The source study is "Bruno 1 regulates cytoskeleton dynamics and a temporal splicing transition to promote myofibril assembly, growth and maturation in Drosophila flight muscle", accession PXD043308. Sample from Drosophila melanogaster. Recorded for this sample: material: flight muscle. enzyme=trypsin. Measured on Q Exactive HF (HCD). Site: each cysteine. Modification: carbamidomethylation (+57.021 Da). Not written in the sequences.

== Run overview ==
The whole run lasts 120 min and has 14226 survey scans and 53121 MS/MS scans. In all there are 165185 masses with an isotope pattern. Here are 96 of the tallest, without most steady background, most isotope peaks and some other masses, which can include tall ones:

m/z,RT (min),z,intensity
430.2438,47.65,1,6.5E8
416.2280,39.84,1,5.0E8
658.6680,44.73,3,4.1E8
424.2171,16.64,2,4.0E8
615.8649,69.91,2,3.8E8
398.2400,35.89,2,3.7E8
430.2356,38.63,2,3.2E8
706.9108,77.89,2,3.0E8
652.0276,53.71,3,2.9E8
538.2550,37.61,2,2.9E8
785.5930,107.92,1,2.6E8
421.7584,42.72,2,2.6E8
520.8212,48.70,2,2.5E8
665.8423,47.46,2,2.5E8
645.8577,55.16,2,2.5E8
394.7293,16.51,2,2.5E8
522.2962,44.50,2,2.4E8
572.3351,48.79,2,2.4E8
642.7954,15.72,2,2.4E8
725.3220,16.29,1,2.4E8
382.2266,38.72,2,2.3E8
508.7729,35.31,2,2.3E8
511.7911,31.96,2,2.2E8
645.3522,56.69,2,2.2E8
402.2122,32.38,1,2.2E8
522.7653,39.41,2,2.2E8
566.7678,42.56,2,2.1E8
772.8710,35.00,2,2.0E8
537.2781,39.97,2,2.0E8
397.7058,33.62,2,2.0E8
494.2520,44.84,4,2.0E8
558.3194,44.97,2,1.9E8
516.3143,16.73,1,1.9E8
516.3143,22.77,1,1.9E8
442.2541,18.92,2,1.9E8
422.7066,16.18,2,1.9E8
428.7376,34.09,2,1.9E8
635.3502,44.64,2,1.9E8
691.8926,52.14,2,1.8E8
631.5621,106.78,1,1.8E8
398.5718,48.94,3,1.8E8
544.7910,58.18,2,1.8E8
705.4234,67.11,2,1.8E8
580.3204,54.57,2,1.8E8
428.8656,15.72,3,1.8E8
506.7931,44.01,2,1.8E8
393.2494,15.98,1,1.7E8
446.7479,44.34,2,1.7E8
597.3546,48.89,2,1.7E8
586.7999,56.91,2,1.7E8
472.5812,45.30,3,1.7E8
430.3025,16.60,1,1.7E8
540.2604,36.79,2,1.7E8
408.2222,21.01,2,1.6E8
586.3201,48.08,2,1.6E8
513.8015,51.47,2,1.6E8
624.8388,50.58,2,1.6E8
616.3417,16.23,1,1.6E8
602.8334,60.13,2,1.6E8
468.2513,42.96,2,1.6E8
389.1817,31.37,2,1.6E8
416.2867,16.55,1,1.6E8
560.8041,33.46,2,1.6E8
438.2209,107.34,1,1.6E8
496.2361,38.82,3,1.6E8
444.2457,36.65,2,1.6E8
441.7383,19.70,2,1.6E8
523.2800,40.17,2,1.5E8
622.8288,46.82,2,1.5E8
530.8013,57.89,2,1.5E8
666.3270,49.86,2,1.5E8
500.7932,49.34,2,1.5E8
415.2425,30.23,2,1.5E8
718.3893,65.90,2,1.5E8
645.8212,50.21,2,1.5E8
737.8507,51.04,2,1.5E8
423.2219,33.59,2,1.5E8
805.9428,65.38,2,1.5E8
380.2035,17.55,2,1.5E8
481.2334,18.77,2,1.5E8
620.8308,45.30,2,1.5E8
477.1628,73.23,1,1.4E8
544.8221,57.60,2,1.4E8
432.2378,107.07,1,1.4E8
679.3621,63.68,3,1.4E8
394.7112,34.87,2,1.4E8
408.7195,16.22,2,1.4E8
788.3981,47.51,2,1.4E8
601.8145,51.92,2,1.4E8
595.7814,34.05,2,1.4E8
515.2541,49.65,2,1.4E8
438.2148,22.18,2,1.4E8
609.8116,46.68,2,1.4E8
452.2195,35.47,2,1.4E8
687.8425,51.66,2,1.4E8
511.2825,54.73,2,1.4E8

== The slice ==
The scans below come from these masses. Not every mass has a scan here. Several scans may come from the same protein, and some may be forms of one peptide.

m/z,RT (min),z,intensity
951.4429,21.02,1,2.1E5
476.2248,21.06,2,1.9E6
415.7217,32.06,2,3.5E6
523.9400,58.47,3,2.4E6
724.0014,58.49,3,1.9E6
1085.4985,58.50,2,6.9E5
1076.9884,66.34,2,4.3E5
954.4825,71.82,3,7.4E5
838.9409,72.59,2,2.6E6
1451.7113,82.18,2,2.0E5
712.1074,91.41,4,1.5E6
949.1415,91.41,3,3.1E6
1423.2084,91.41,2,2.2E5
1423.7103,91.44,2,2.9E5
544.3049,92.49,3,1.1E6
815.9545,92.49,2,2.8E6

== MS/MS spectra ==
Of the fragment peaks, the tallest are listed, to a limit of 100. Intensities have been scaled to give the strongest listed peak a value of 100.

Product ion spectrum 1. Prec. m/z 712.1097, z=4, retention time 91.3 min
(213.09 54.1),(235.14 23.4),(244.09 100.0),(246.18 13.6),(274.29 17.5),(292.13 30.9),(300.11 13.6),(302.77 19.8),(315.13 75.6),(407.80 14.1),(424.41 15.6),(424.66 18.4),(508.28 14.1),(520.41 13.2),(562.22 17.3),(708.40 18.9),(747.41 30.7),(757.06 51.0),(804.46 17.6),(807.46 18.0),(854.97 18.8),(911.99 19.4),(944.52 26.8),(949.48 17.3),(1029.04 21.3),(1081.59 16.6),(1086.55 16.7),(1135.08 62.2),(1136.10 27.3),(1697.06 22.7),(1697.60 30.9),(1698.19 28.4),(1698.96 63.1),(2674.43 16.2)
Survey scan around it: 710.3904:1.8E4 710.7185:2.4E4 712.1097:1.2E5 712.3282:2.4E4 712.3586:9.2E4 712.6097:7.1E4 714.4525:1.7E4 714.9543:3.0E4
Match: DAGAYVPDSFDTLGELIHHVYGELVK [fairly confident]
Protein: ATP-citrate synthase (Acly, E2QCF1)
Marked peaks: b3 at 244.09, b4 at 315.13, y20^2 at 1135.08, internal-PD at 213.09, y20^3 at 757.06, internal-GAY at 292.13, y13^2 at 747.41, y8 at 944.52, y18^2 at 1029.04, y16^2 at 911.99, y6 at 708.40, y7 at 807.46, y19^2 at 1086.55, y9 at 1081.59, y2 at 246.18

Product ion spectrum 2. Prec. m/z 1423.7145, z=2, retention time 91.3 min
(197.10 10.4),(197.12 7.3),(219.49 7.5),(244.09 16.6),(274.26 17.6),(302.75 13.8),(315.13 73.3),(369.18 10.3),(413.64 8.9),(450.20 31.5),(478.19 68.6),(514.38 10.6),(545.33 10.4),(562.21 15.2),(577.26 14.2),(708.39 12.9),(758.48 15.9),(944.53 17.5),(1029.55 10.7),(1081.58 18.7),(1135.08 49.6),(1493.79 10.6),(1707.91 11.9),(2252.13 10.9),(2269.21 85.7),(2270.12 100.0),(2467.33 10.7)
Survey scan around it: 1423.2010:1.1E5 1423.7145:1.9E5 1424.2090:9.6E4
Match: DAGAYVPDSFDTLGELIHHVYGELVK at M+1 [fairly confident]
Protein: ATP-citrate synthase (Acly, E2QCF1)
Marked peaks: b4 at 315.13, b5 at 478.19, y20^2 at 1135.08, a5 at 450.20, y9 at 1081.58, y8 at 944.53, b3 at 244.09, internal-PDSFD at 562.21, b6 at 577.26, y6 at 708.39, y15 at 1707.91, y20-17 at 2252.13, y13 at 1493.79, y5 at 545.33

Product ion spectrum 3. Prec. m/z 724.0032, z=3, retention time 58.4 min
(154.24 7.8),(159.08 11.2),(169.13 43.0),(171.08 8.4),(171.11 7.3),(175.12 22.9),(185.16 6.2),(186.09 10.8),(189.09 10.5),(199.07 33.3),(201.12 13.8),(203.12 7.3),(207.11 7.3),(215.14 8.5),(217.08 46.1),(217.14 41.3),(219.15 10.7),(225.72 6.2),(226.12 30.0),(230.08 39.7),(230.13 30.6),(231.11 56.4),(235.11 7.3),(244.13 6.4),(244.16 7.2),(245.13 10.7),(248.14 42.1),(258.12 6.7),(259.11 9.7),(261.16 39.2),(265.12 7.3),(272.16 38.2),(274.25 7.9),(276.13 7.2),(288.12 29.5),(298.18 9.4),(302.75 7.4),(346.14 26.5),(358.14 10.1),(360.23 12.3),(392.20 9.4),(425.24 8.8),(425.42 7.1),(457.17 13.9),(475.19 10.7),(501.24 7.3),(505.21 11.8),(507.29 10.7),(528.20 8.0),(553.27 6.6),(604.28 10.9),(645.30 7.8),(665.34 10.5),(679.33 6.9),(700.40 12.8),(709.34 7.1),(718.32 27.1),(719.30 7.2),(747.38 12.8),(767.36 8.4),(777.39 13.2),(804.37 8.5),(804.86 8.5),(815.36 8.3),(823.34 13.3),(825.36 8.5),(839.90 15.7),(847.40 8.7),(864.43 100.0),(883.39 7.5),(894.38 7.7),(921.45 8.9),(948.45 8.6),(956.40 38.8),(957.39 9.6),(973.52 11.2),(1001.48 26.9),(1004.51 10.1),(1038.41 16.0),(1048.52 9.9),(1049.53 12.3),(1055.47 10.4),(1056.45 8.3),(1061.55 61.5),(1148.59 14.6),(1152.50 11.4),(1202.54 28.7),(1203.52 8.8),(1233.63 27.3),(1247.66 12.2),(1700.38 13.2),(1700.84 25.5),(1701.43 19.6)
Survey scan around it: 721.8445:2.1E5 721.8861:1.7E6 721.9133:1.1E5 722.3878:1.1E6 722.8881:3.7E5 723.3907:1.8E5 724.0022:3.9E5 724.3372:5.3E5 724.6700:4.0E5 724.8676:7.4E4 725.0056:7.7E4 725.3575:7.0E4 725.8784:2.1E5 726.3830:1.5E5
Match: QFSEAYDTNLHPMEFVNK [confident]
Protein: ATP-citrate synthase (Acly, E2QCF1)
Marked peaks: y7 at 864.43, a2 at 248.14, y2 at 261.16, internal-SEA at 288.12, parent-17^3 at 718.32, y8 at 1001.48, b3-17 at 346.14, b9-18 at 1038.41, y14^2 at 839.90, b7-18 at 823.34, y3 at 360.23, internal-PMEF at 505.21, b10-17 at 1152.50, internal-PMEFV at 604.28, y4 at 507.29, b4-17 at 475.19, y11^2 at 665.34, internal-PME at 358.14, b2-17 at 259.11, y7-17 at 847.40, y13^2 at 804.37, y6 at 767.36, y8^2 at 501.24, b2 at 276.13, b2-18 at 258.12, y2-17 at 244.13

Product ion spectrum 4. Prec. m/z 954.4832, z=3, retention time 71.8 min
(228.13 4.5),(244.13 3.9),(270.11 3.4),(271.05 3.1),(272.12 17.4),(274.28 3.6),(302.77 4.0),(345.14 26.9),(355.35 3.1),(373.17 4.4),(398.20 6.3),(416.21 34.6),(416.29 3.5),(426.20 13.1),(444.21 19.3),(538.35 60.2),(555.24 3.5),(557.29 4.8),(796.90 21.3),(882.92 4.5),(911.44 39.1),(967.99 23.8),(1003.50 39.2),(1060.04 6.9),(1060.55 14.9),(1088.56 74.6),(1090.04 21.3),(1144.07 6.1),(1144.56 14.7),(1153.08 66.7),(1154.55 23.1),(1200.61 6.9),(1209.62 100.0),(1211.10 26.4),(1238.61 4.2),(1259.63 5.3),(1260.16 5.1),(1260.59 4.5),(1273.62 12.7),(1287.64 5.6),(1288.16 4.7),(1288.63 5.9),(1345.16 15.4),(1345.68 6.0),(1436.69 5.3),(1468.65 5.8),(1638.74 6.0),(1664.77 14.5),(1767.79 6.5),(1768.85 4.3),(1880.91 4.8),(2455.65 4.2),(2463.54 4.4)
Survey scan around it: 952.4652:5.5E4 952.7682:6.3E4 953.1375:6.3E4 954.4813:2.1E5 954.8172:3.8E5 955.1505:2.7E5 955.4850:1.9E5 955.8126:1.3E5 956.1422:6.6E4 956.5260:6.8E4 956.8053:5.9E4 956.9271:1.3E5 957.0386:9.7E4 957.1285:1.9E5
Match: ATDGVIEGIAIGGDRYPGSTFMDHILR [confident]
Protein: ATP-citrate synthase (Acly, E2QCF1)
Marked peaks: y22^2 at 1209.62, y20^2 at 1088.56, y21^2 at 1153.08, y4 at 538.35, y18^2 at 1003.50, y16^2 at 911.44, a5 at 416.21, b4 at 345.14, y17^2 at 967.99, y13^2 at 796.90, b5 at 444.21, internal-DGV at 272.12, y25^2 at 1345.16, y21-17^2 at 1144.56, b5-18 at 426.20, y11 at 1273.62, y19^2 at 1060.04, y22-18^2 at 1200.61, y21-18^2 at 1144.07, b25^2 at 1287.64, y12 at 1436.69, b6 at 557.29, y15^2 at 882.92, internal-IGG at 228.13, internal-TDGV at 373.17, b3-18 at 270.11

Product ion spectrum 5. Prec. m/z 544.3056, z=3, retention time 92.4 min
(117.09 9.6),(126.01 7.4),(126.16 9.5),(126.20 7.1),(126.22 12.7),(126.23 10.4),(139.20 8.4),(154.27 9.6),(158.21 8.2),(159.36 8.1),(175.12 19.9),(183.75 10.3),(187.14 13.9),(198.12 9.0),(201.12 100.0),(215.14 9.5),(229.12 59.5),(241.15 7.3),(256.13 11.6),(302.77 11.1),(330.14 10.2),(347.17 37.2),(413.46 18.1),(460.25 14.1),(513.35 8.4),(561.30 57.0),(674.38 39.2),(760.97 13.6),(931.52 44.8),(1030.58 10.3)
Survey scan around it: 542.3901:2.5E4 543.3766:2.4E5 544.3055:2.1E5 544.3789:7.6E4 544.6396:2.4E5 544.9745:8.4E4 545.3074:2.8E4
Match: DLVSSVVSGLLTIGDR [confident]
Protein: ATP-citrate synthase (Acly, E2QCF1)
Marked peaks: a2 at 201.12, b2 at 229.12, y5 at 561.30, y9 at 931.52, y6 at 674.38, y3 at 347.17, y1 at 175.12, y4 at 460.25, internal-LT-28 at 187.14, y10 at 1030.58, y3-17 at 330.14, internal-LT at 215.14

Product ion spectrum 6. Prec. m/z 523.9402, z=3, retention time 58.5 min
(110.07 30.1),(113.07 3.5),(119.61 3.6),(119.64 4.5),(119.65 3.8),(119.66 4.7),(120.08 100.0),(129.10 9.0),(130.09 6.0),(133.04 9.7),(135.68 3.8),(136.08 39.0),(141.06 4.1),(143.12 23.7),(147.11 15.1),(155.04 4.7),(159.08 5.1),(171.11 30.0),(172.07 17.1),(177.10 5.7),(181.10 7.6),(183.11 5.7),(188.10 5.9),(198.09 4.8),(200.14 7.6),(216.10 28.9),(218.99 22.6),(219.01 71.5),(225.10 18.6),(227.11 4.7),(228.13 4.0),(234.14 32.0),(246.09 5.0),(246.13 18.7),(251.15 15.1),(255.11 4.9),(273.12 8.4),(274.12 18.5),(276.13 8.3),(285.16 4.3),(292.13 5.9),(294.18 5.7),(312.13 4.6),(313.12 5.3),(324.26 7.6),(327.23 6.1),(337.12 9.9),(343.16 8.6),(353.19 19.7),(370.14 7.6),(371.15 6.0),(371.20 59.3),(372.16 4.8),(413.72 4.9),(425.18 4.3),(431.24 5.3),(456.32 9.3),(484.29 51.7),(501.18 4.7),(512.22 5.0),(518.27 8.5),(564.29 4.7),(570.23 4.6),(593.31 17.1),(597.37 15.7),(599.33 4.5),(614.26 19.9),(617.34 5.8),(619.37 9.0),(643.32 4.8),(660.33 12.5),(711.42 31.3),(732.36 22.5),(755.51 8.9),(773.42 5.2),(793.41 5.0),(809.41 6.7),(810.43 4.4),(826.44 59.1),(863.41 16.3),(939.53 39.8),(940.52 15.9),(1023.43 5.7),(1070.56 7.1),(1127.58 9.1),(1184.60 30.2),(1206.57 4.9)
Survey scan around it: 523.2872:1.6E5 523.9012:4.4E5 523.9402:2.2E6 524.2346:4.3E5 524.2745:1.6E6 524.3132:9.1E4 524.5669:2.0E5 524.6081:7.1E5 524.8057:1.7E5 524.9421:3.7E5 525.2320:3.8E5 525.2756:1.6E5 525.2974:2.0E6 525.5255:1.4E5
Match: IGNTGGMLDNILHSK [confident]
Protein: ATP-citrate synthase (Acly, E2QCF1)
Marked peaks: y3 at 371.20, y7 at 826.44, y4 at 484.29, y8 at 939.53, y2 at 234.14, y6 at 711.42, y11 at 1184.60, imm. H at 110.07, b2 at 171.11, internal-NT at 216.10, a2 at 143.12, b7-17 at 614.26, y3-18 at 353.19, internal-HS at 225.10, internal-GN at 172.07, y5 at 597.37, internal-LH at 251.15, y1 at 147.11, b13-17^2 at 660.33, y10 at 1127.58, y1-18 at 129.10, internal-LDN at 343.16, parent-17^3 at 518.27, internal-GNT at 273.12, internal-NI-28 at 200.14, y9 at 1070.56, y7-17 at 809.41, y1-17 at 130.09, internal-NT-28 at 188.10, y3-18^2 at 177.10, internal-TG at 159.08, internal-GGM at 246.09, internal-GNT-18 at 255.11, y7^2 at 413.72, internal-NT-18 at 198.09, y12^2 at 643.32, y10^2 at 564.29, b3 at 285.16, internal-TG-18 at 141.06, internal-NI at 228.13

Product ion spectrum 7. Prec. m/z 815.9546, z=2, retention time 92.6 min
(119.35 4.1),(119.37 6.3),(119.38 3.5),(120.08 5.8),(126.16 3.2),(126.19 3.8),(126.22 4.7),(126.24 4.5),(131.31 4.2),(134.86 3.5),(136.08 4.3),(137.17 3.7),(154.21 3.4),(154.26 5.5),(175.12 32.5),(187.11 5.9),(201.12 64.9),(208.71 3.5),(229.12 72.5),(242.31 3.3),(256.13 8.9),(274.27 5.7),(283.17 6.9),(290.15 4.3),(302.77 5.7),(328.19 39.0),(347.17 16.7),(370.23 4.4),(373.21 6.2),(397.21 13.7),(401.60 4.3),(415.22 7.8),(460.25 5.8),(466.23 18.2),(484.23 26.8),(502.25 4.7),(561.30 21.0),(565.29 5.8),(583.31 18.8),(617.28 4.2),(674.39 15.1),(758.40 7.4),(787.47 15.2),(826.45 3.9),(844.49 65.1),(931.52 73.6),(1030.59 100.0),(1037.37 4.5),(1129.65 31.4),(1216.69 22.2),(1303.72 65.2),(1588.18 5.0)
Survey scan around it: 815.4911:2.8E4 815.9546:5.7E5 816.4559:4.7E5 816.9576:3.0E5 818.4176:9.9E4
Same neutral mass as scan 5, at another charge and at about the same time. The peaks in common include scan 5's b2, y1, y3, y4, y5, y6, y9 and y10.
Match: DLVSSVVSGLLTIGDR [confident]
Protein: ATP-citrate synthase (Acly, E2QCF1)
Marked peaks: y10 at 1030.59, y9 at 931.52, b2 at 229.12, y13 at 1303.72, y8 at 844.49, a2 at 201.12, b3 at 328.19, y1 at 175.12, y11 at 1129.65, y12 at 1216.69, y5 at 561.30, b6-18 at 583.31, y3 at 347.17, y7 at 787.47, y6 at 674.39, b4-18 at 397.21, b4 at 415.22, internal-VSSV at 373.21, internal-VS at 187.11, y4 at 460.25, b5 at 502.25, y2 at 290.15

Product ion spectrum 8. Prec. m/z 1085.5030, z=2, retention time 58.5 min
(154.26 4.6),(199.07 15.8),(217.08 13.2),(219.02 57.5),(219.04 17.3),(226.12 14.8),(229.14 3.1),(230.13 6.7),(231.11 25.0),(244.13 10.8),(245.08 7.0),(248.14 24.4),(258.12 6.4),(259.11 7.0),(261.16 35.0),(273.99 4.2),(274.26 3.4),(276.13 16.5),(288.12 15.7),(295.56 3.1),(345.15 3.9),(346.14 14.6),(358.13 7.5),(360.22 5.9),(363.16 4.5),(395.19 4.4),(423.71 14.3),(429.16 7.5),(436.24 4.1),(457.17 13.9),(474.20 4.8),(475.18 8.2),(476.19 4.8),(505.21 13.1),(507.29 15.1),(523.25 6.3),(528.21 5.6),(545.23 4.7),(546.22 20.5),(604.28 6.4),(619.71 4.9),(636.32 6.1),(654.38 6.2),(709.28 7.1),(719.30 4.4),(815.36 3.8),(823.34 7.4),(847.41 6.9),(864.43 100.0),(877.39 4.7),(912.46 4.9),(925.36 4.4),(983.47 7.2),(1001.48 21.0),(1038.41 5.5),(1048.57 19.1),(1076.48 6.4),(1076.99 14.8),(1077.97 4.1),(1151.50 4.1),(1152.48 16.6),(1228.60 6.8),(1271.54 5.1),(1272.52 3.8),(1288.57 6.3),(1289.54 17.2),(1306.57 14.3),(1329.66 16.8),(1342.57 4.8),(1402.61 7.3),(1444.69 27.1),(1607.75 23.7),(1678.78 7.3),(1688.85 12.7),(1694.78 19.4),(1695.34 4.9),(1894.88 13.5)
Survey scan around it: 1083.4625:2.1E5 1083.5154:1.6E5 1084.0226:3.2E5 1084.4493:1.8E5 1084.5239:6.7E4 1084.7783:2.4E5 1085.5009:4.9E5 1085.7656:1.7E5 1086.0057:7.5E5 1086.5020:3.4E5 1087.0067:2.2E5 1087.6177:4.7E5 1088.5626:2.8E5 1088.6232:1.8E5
Same neutral mass as scan 3, in a different charge state and at about the same time. Recurring here: that scan's b2, y2, y3, y4, y7 and y8.
Match: QFSEAYDTNLHPMEFVNK [confident]
Protein: ATP-citrate synthase (Acly, E2QCF1)
Marked peaks: y7 at 864.43, y2 at 261.16, y12 at 1444.69, a2 at 248.14, y13 at 1607.75, y8 at 1001.48, b5-17 at 546.22, b11-17 at 1289.54, y11 at 1329.66, b10-17 at 1152.48, b2 at 276.13, internal-SE-18 at 199.07, internal-SEA at 288.12, y4 at 507.29, parent-17^2 at 1076.99, b3-17 at 346.14, b11 at 1306.57, y16 at 1894.88, internal-SE at 217.08, internal-PMEF at 505.21, y2-17 at 244.13, b4-17 at 475.18, y14 at 1678.78, y8-18 at 983.47, b6-17 at 709.28, b2-17 at 259.11, b2-18 at 258.12, parent-18^2 at 1076.48, internal-PMEFV at 604.28, y3 at 360.22, b9-18 at 1038.41, b4-18 at 474.20, b5-18 at 545.23, b3 at 363.16, b8-17 at 925.36, b10-18 at 1151.50, b3-18 at 345.15

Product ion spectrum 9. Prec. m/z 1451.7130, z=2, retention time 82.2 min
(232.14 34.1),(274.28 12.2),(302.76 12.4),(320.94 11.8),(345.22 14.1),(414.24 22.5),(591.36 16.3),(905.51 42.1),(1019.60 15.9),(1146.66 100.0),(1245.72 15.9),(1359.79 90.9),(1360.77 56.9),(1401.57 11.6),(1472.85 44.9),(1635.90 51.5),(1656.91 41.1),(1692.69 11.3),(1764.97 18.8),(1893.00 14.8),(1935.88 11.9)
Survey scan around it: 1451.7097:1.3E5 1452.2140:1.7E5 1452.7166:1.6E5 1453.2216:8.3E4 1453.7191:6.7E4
Match: NSGSFTSEEAQEYINVGAINSLFVLGR [fairly confident]
Protein: ATP-citrate synthase (Acly, E2QCF1)
Marked peaks: y11 at 1146.66, y13 at 1359.79, y15 at 1635.90, y14 at 1472.85, y8 at 905.51, y2 at 232.14, y16 at 1764.97, y5 at 591.36, y12 at 1245.72, y17 at 1893.00, y3 at 345.22

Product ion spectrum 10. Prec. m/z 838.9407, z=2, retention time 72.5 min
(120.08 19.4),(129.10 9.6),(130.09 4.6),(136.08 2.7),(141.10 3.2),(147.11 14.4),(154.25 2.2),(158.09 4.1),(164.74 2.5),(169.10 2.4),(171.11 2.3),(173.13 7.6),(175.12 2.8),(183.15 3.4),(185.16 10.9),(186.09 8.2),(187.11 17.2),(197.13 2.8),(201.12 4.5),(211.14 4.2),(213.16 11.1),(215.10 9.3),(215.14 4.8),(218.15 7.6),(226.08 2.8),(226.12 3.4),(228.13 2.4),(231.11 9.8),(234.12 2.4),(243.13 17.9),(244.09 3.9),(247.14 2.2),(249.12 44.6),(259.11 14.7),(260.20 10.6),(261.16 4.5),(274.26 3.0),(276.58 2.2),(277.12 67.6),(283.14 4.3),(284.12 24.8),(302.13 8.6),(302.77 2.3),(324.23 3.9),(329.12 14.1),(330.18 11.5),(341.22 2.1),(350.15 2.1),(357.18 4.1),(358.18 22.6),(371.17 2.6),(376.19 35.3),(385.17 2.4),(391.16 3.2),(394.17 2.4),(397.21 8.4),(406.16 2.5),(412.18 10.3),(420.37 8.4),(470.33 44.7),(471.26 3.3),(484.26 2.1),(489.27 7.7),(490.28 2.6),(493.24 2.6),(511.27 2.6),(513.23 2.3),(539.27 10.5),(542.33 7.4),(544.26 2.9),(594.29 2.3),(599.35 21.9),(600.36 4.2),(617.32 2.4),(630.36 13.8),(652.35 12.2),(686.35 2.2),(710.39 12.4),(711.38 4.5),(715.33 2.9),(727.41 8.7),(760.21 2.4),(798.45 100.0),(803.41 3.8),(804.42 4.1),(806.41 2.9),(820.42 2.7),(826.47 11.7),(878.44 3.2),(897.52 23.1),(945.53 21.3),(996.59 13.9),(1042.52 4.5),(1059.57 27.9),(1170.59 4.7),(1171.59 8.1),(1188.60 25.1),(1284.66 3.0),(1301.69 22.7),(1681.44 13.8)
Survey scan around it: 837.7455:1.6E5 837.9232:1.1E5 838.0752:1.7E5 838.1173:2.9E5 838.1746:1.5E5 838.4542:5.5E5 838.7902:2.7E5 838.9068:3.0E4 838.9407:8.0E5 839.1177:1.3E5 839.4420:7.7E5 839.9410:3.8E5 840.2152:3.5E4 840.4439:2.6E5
Match: EFVLENFPACPLLK [confident]
Protein: ATP-citrate synthase (Acly, E2QCF1)
Marked peaks: y7 at 798.45, b2 at 277.12, y4 at 470.33, a2 at 249.12, b3 at 376.19, y9 at 1059.57, y10 at 1188.60, y11 at 1301.69, b3-18 at 358.18, y8 at 945.53, imm. F at 120.08, internal-LE at 243.13, b2-18 at 259.11, y1 at 147.11, y5 at 630.36, internal-PACPLL at 652.35, internal-VL at 213.16, internal-VL-28 at 185.16, y2 at 260.20, internal-PACPL at 539.27, y1-18 at 129.10, y10-17 at 1171.59, b4 at 489.27, internal-LE-28 at 215.14, y10-18 at 1170.59, y1-17 at 130.09, internal-PL at 211.14, internal-LEN at 357.18, internal-EN at 244.09, internal-PLL at 324.23, internal-PL-28 at 183.15, b4-18 at 471.26, internal-PA-28 at 141.10, internal-ENF at 391.16, y11-17 at 1284.66, b6-17 at 715.33, internal-EN-18 at 226.08, internal-CPL at 371.17, internal-PA at 169.10, internal-FV at 247.14

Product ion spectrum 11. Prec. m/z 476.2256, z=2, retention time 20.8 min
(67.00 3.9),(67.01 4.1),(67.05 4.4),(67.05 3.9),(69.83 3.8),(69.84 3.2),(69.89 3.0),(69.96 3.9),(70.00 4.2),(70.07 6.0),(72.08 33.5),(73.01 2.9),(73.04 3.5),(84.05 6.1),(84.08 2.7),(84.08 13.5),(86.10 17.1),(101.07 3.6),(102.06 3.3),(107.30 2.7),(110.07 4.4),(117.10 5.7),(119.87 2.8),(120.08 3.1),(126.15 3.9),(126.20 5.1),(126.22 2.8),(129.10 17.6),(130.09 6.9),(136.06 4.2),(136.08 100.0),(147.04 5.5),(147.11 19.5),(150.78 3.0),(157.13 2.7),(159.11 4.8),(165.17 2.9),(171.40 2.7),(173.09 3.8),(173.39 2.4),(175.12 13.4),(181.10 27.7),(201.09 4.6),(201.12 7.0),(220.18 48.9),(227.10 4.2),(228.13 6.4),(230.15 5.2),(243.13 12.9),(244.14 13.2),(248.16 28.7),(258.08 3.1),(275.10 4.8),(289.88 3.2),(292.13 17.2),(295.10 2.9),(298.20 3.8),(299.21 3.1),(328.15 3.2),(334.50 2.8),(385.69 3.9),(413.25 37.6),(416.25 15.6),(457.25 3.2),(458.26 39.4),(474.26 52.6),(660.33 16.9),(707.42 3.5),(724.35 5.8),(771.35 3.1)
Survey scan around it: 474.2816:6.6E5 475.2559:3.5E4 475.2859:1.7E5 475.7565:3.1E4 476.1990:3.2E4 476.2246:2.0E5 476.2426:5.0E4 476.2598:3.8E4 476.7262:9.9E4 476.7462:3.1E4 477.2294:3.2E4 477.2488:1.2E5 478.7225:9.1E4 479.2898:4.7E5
Match: YQADPETK [fairly confident]
Protein: ATP-citrate synthase (Acly, E2QCF1)
Marked peaks: imm. Y at 136.08, y4 at 474.26, y2 at 248.16, y1 at 147.11, y1-18 at 129.10, b2 at 292.13, imm. K-17 at 84.08, y1-17 at 130.09, imm. E-18 at 84.05, imm. P at 70.07, y2-18 at 230.15, b2-17 at 275.10, y7-18^2 at 385.69, imm. Q at 101.07, imm. E at 102.06, internal-PET at 328.15, y7-17 at 771.35

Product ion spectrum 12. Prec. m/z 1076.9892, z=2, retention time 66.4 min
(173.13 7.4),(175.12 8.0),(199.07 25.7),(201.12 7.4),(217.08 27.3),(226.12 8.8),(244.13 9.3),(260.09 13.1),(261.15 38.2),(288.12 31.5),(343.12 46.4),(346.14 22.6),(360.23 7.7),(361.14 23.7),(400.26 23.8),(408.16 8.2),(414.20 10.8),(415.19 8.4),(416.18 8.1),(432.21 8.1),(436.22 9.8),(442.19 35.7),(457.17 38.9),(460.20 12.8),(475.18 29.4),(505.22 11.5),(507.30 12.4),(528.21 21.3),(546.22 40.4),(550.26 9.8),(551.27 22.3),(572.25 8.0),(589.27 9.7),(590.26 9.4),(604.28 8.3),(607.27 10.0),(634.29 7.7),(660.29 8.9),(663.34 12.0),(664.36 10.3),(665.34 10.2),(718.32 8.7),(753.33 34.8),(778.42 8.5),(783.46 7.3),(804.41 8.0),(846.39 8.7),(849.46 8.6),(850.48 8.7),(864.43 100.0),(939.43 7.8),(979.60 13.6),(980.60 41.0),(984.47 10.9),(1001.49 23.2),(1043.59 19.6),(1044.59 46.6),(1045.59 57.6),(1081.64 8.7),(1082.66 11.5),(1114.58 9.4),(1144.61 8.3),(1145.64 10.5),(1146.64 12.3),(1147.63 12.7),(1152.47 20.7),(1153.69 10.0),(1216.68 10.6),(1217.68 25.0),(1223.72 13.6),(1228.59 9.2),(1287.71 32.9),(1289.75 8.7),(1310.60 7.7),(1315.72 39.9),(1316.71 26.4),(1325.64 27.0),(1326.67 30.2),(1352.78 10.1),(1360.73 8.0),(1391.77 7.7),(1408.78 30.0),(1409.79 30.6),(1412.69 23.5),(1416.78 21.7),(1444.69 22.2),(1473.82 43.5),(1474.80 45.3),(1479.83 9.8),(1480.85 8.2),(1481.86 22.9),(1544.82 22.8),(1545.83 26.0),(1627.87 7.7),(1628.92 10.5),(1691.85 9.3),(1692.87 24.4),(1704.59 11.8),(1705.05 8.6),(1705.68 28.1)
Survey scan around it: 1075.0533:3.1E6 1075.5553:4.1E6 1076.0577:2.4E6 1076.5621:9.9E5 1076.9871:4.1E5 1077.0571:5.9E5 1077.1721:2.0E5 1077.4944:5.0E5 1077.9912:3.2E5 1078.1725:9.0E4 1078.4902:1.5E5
Compared with scan 3, this peptide measures about 17.02 Da lighter. Shared peaks include that scan's y2, y3, y4, y7, y8 and y11^2.
Match: [-17.0265]-QFSEAYDTNLHPMEFVNK [confident]
Protein: ATP-citrate synthase (Acly, E2QCF1)
Marked peaks: y7 at 864.43, b5 at 546.22, b4-18 at 457.17, y2 at 261.15, internal-SEA at 288.12, b4 at 475.18, y8 at 1001.49, b3 at 346.14, y12 at 1444.69, b5-18 at 528.21, b10 at 1152.47, y4 at 507.30, y8-17 at 984.47, y11^2 at 665.34, y9 at 1114.58, y2-17 at 244.13, y10 at 1228.59, internal-PMEFV at 604.28, internal-MEF at 408.16, y16-17^2 at 939.43, y3 at 360.23

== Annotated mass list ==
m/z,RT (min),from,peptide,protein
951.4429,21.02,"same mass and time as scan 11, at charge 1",YQADPETK,Acly
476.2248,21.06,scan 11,YQADPETK,Acly
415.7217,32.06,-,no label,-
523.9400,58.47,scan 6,IGNTGGMLDNILHSK,Acly
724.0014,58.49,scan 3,QFSEAYDTNLHPMEFVNK,Acly
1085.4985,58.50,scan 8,QFSEAYDTNLHPMEFVNK,Acly
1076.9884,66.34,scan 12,[-17.0265]-QFSEAYDTNLHPMEFVNK,Acly
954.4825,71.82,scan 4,ATDGVIEGIAIGGDRYPGSTFMDHILR,Acly
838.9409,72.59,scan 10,EFVLENFPACPLLK,Acly
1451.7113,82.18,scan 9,NSGSFTSEEAQEYINVGAINSLFVLGR,Acly
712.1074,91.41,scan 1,DAGAYVPDSFDTLGELIHHVYGELVK,Acly
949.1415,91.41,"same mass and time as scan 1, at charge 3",DAGAYVPDSFDTLGELIHHVYGELVK,Acly
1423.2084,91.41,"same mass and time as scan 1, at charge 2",DAGAYVPDSFDTLGELIHHVYGELVK,Acly
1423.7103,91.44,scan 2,DAGAYVPDSFDTLGELIHHVYGELVK at M+1,Acly
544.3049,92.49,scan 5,DLVSSVVSGLLTIGDR,Acly
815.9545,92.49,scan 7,DLVSSVVSGLLTIGDR,Acly

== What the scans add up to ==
- Scans 1, 2, 3, 4, 5, 6, 7, 8, 9, 10, 11 and 12: 8 peptides of ATP-citrate synthase (Acly, E2QCF1). These scans cover residues 631-645, 672-706, 776-801, 914-929, 940-957, 987-1000 and 1034-1060 of its 1095 residues.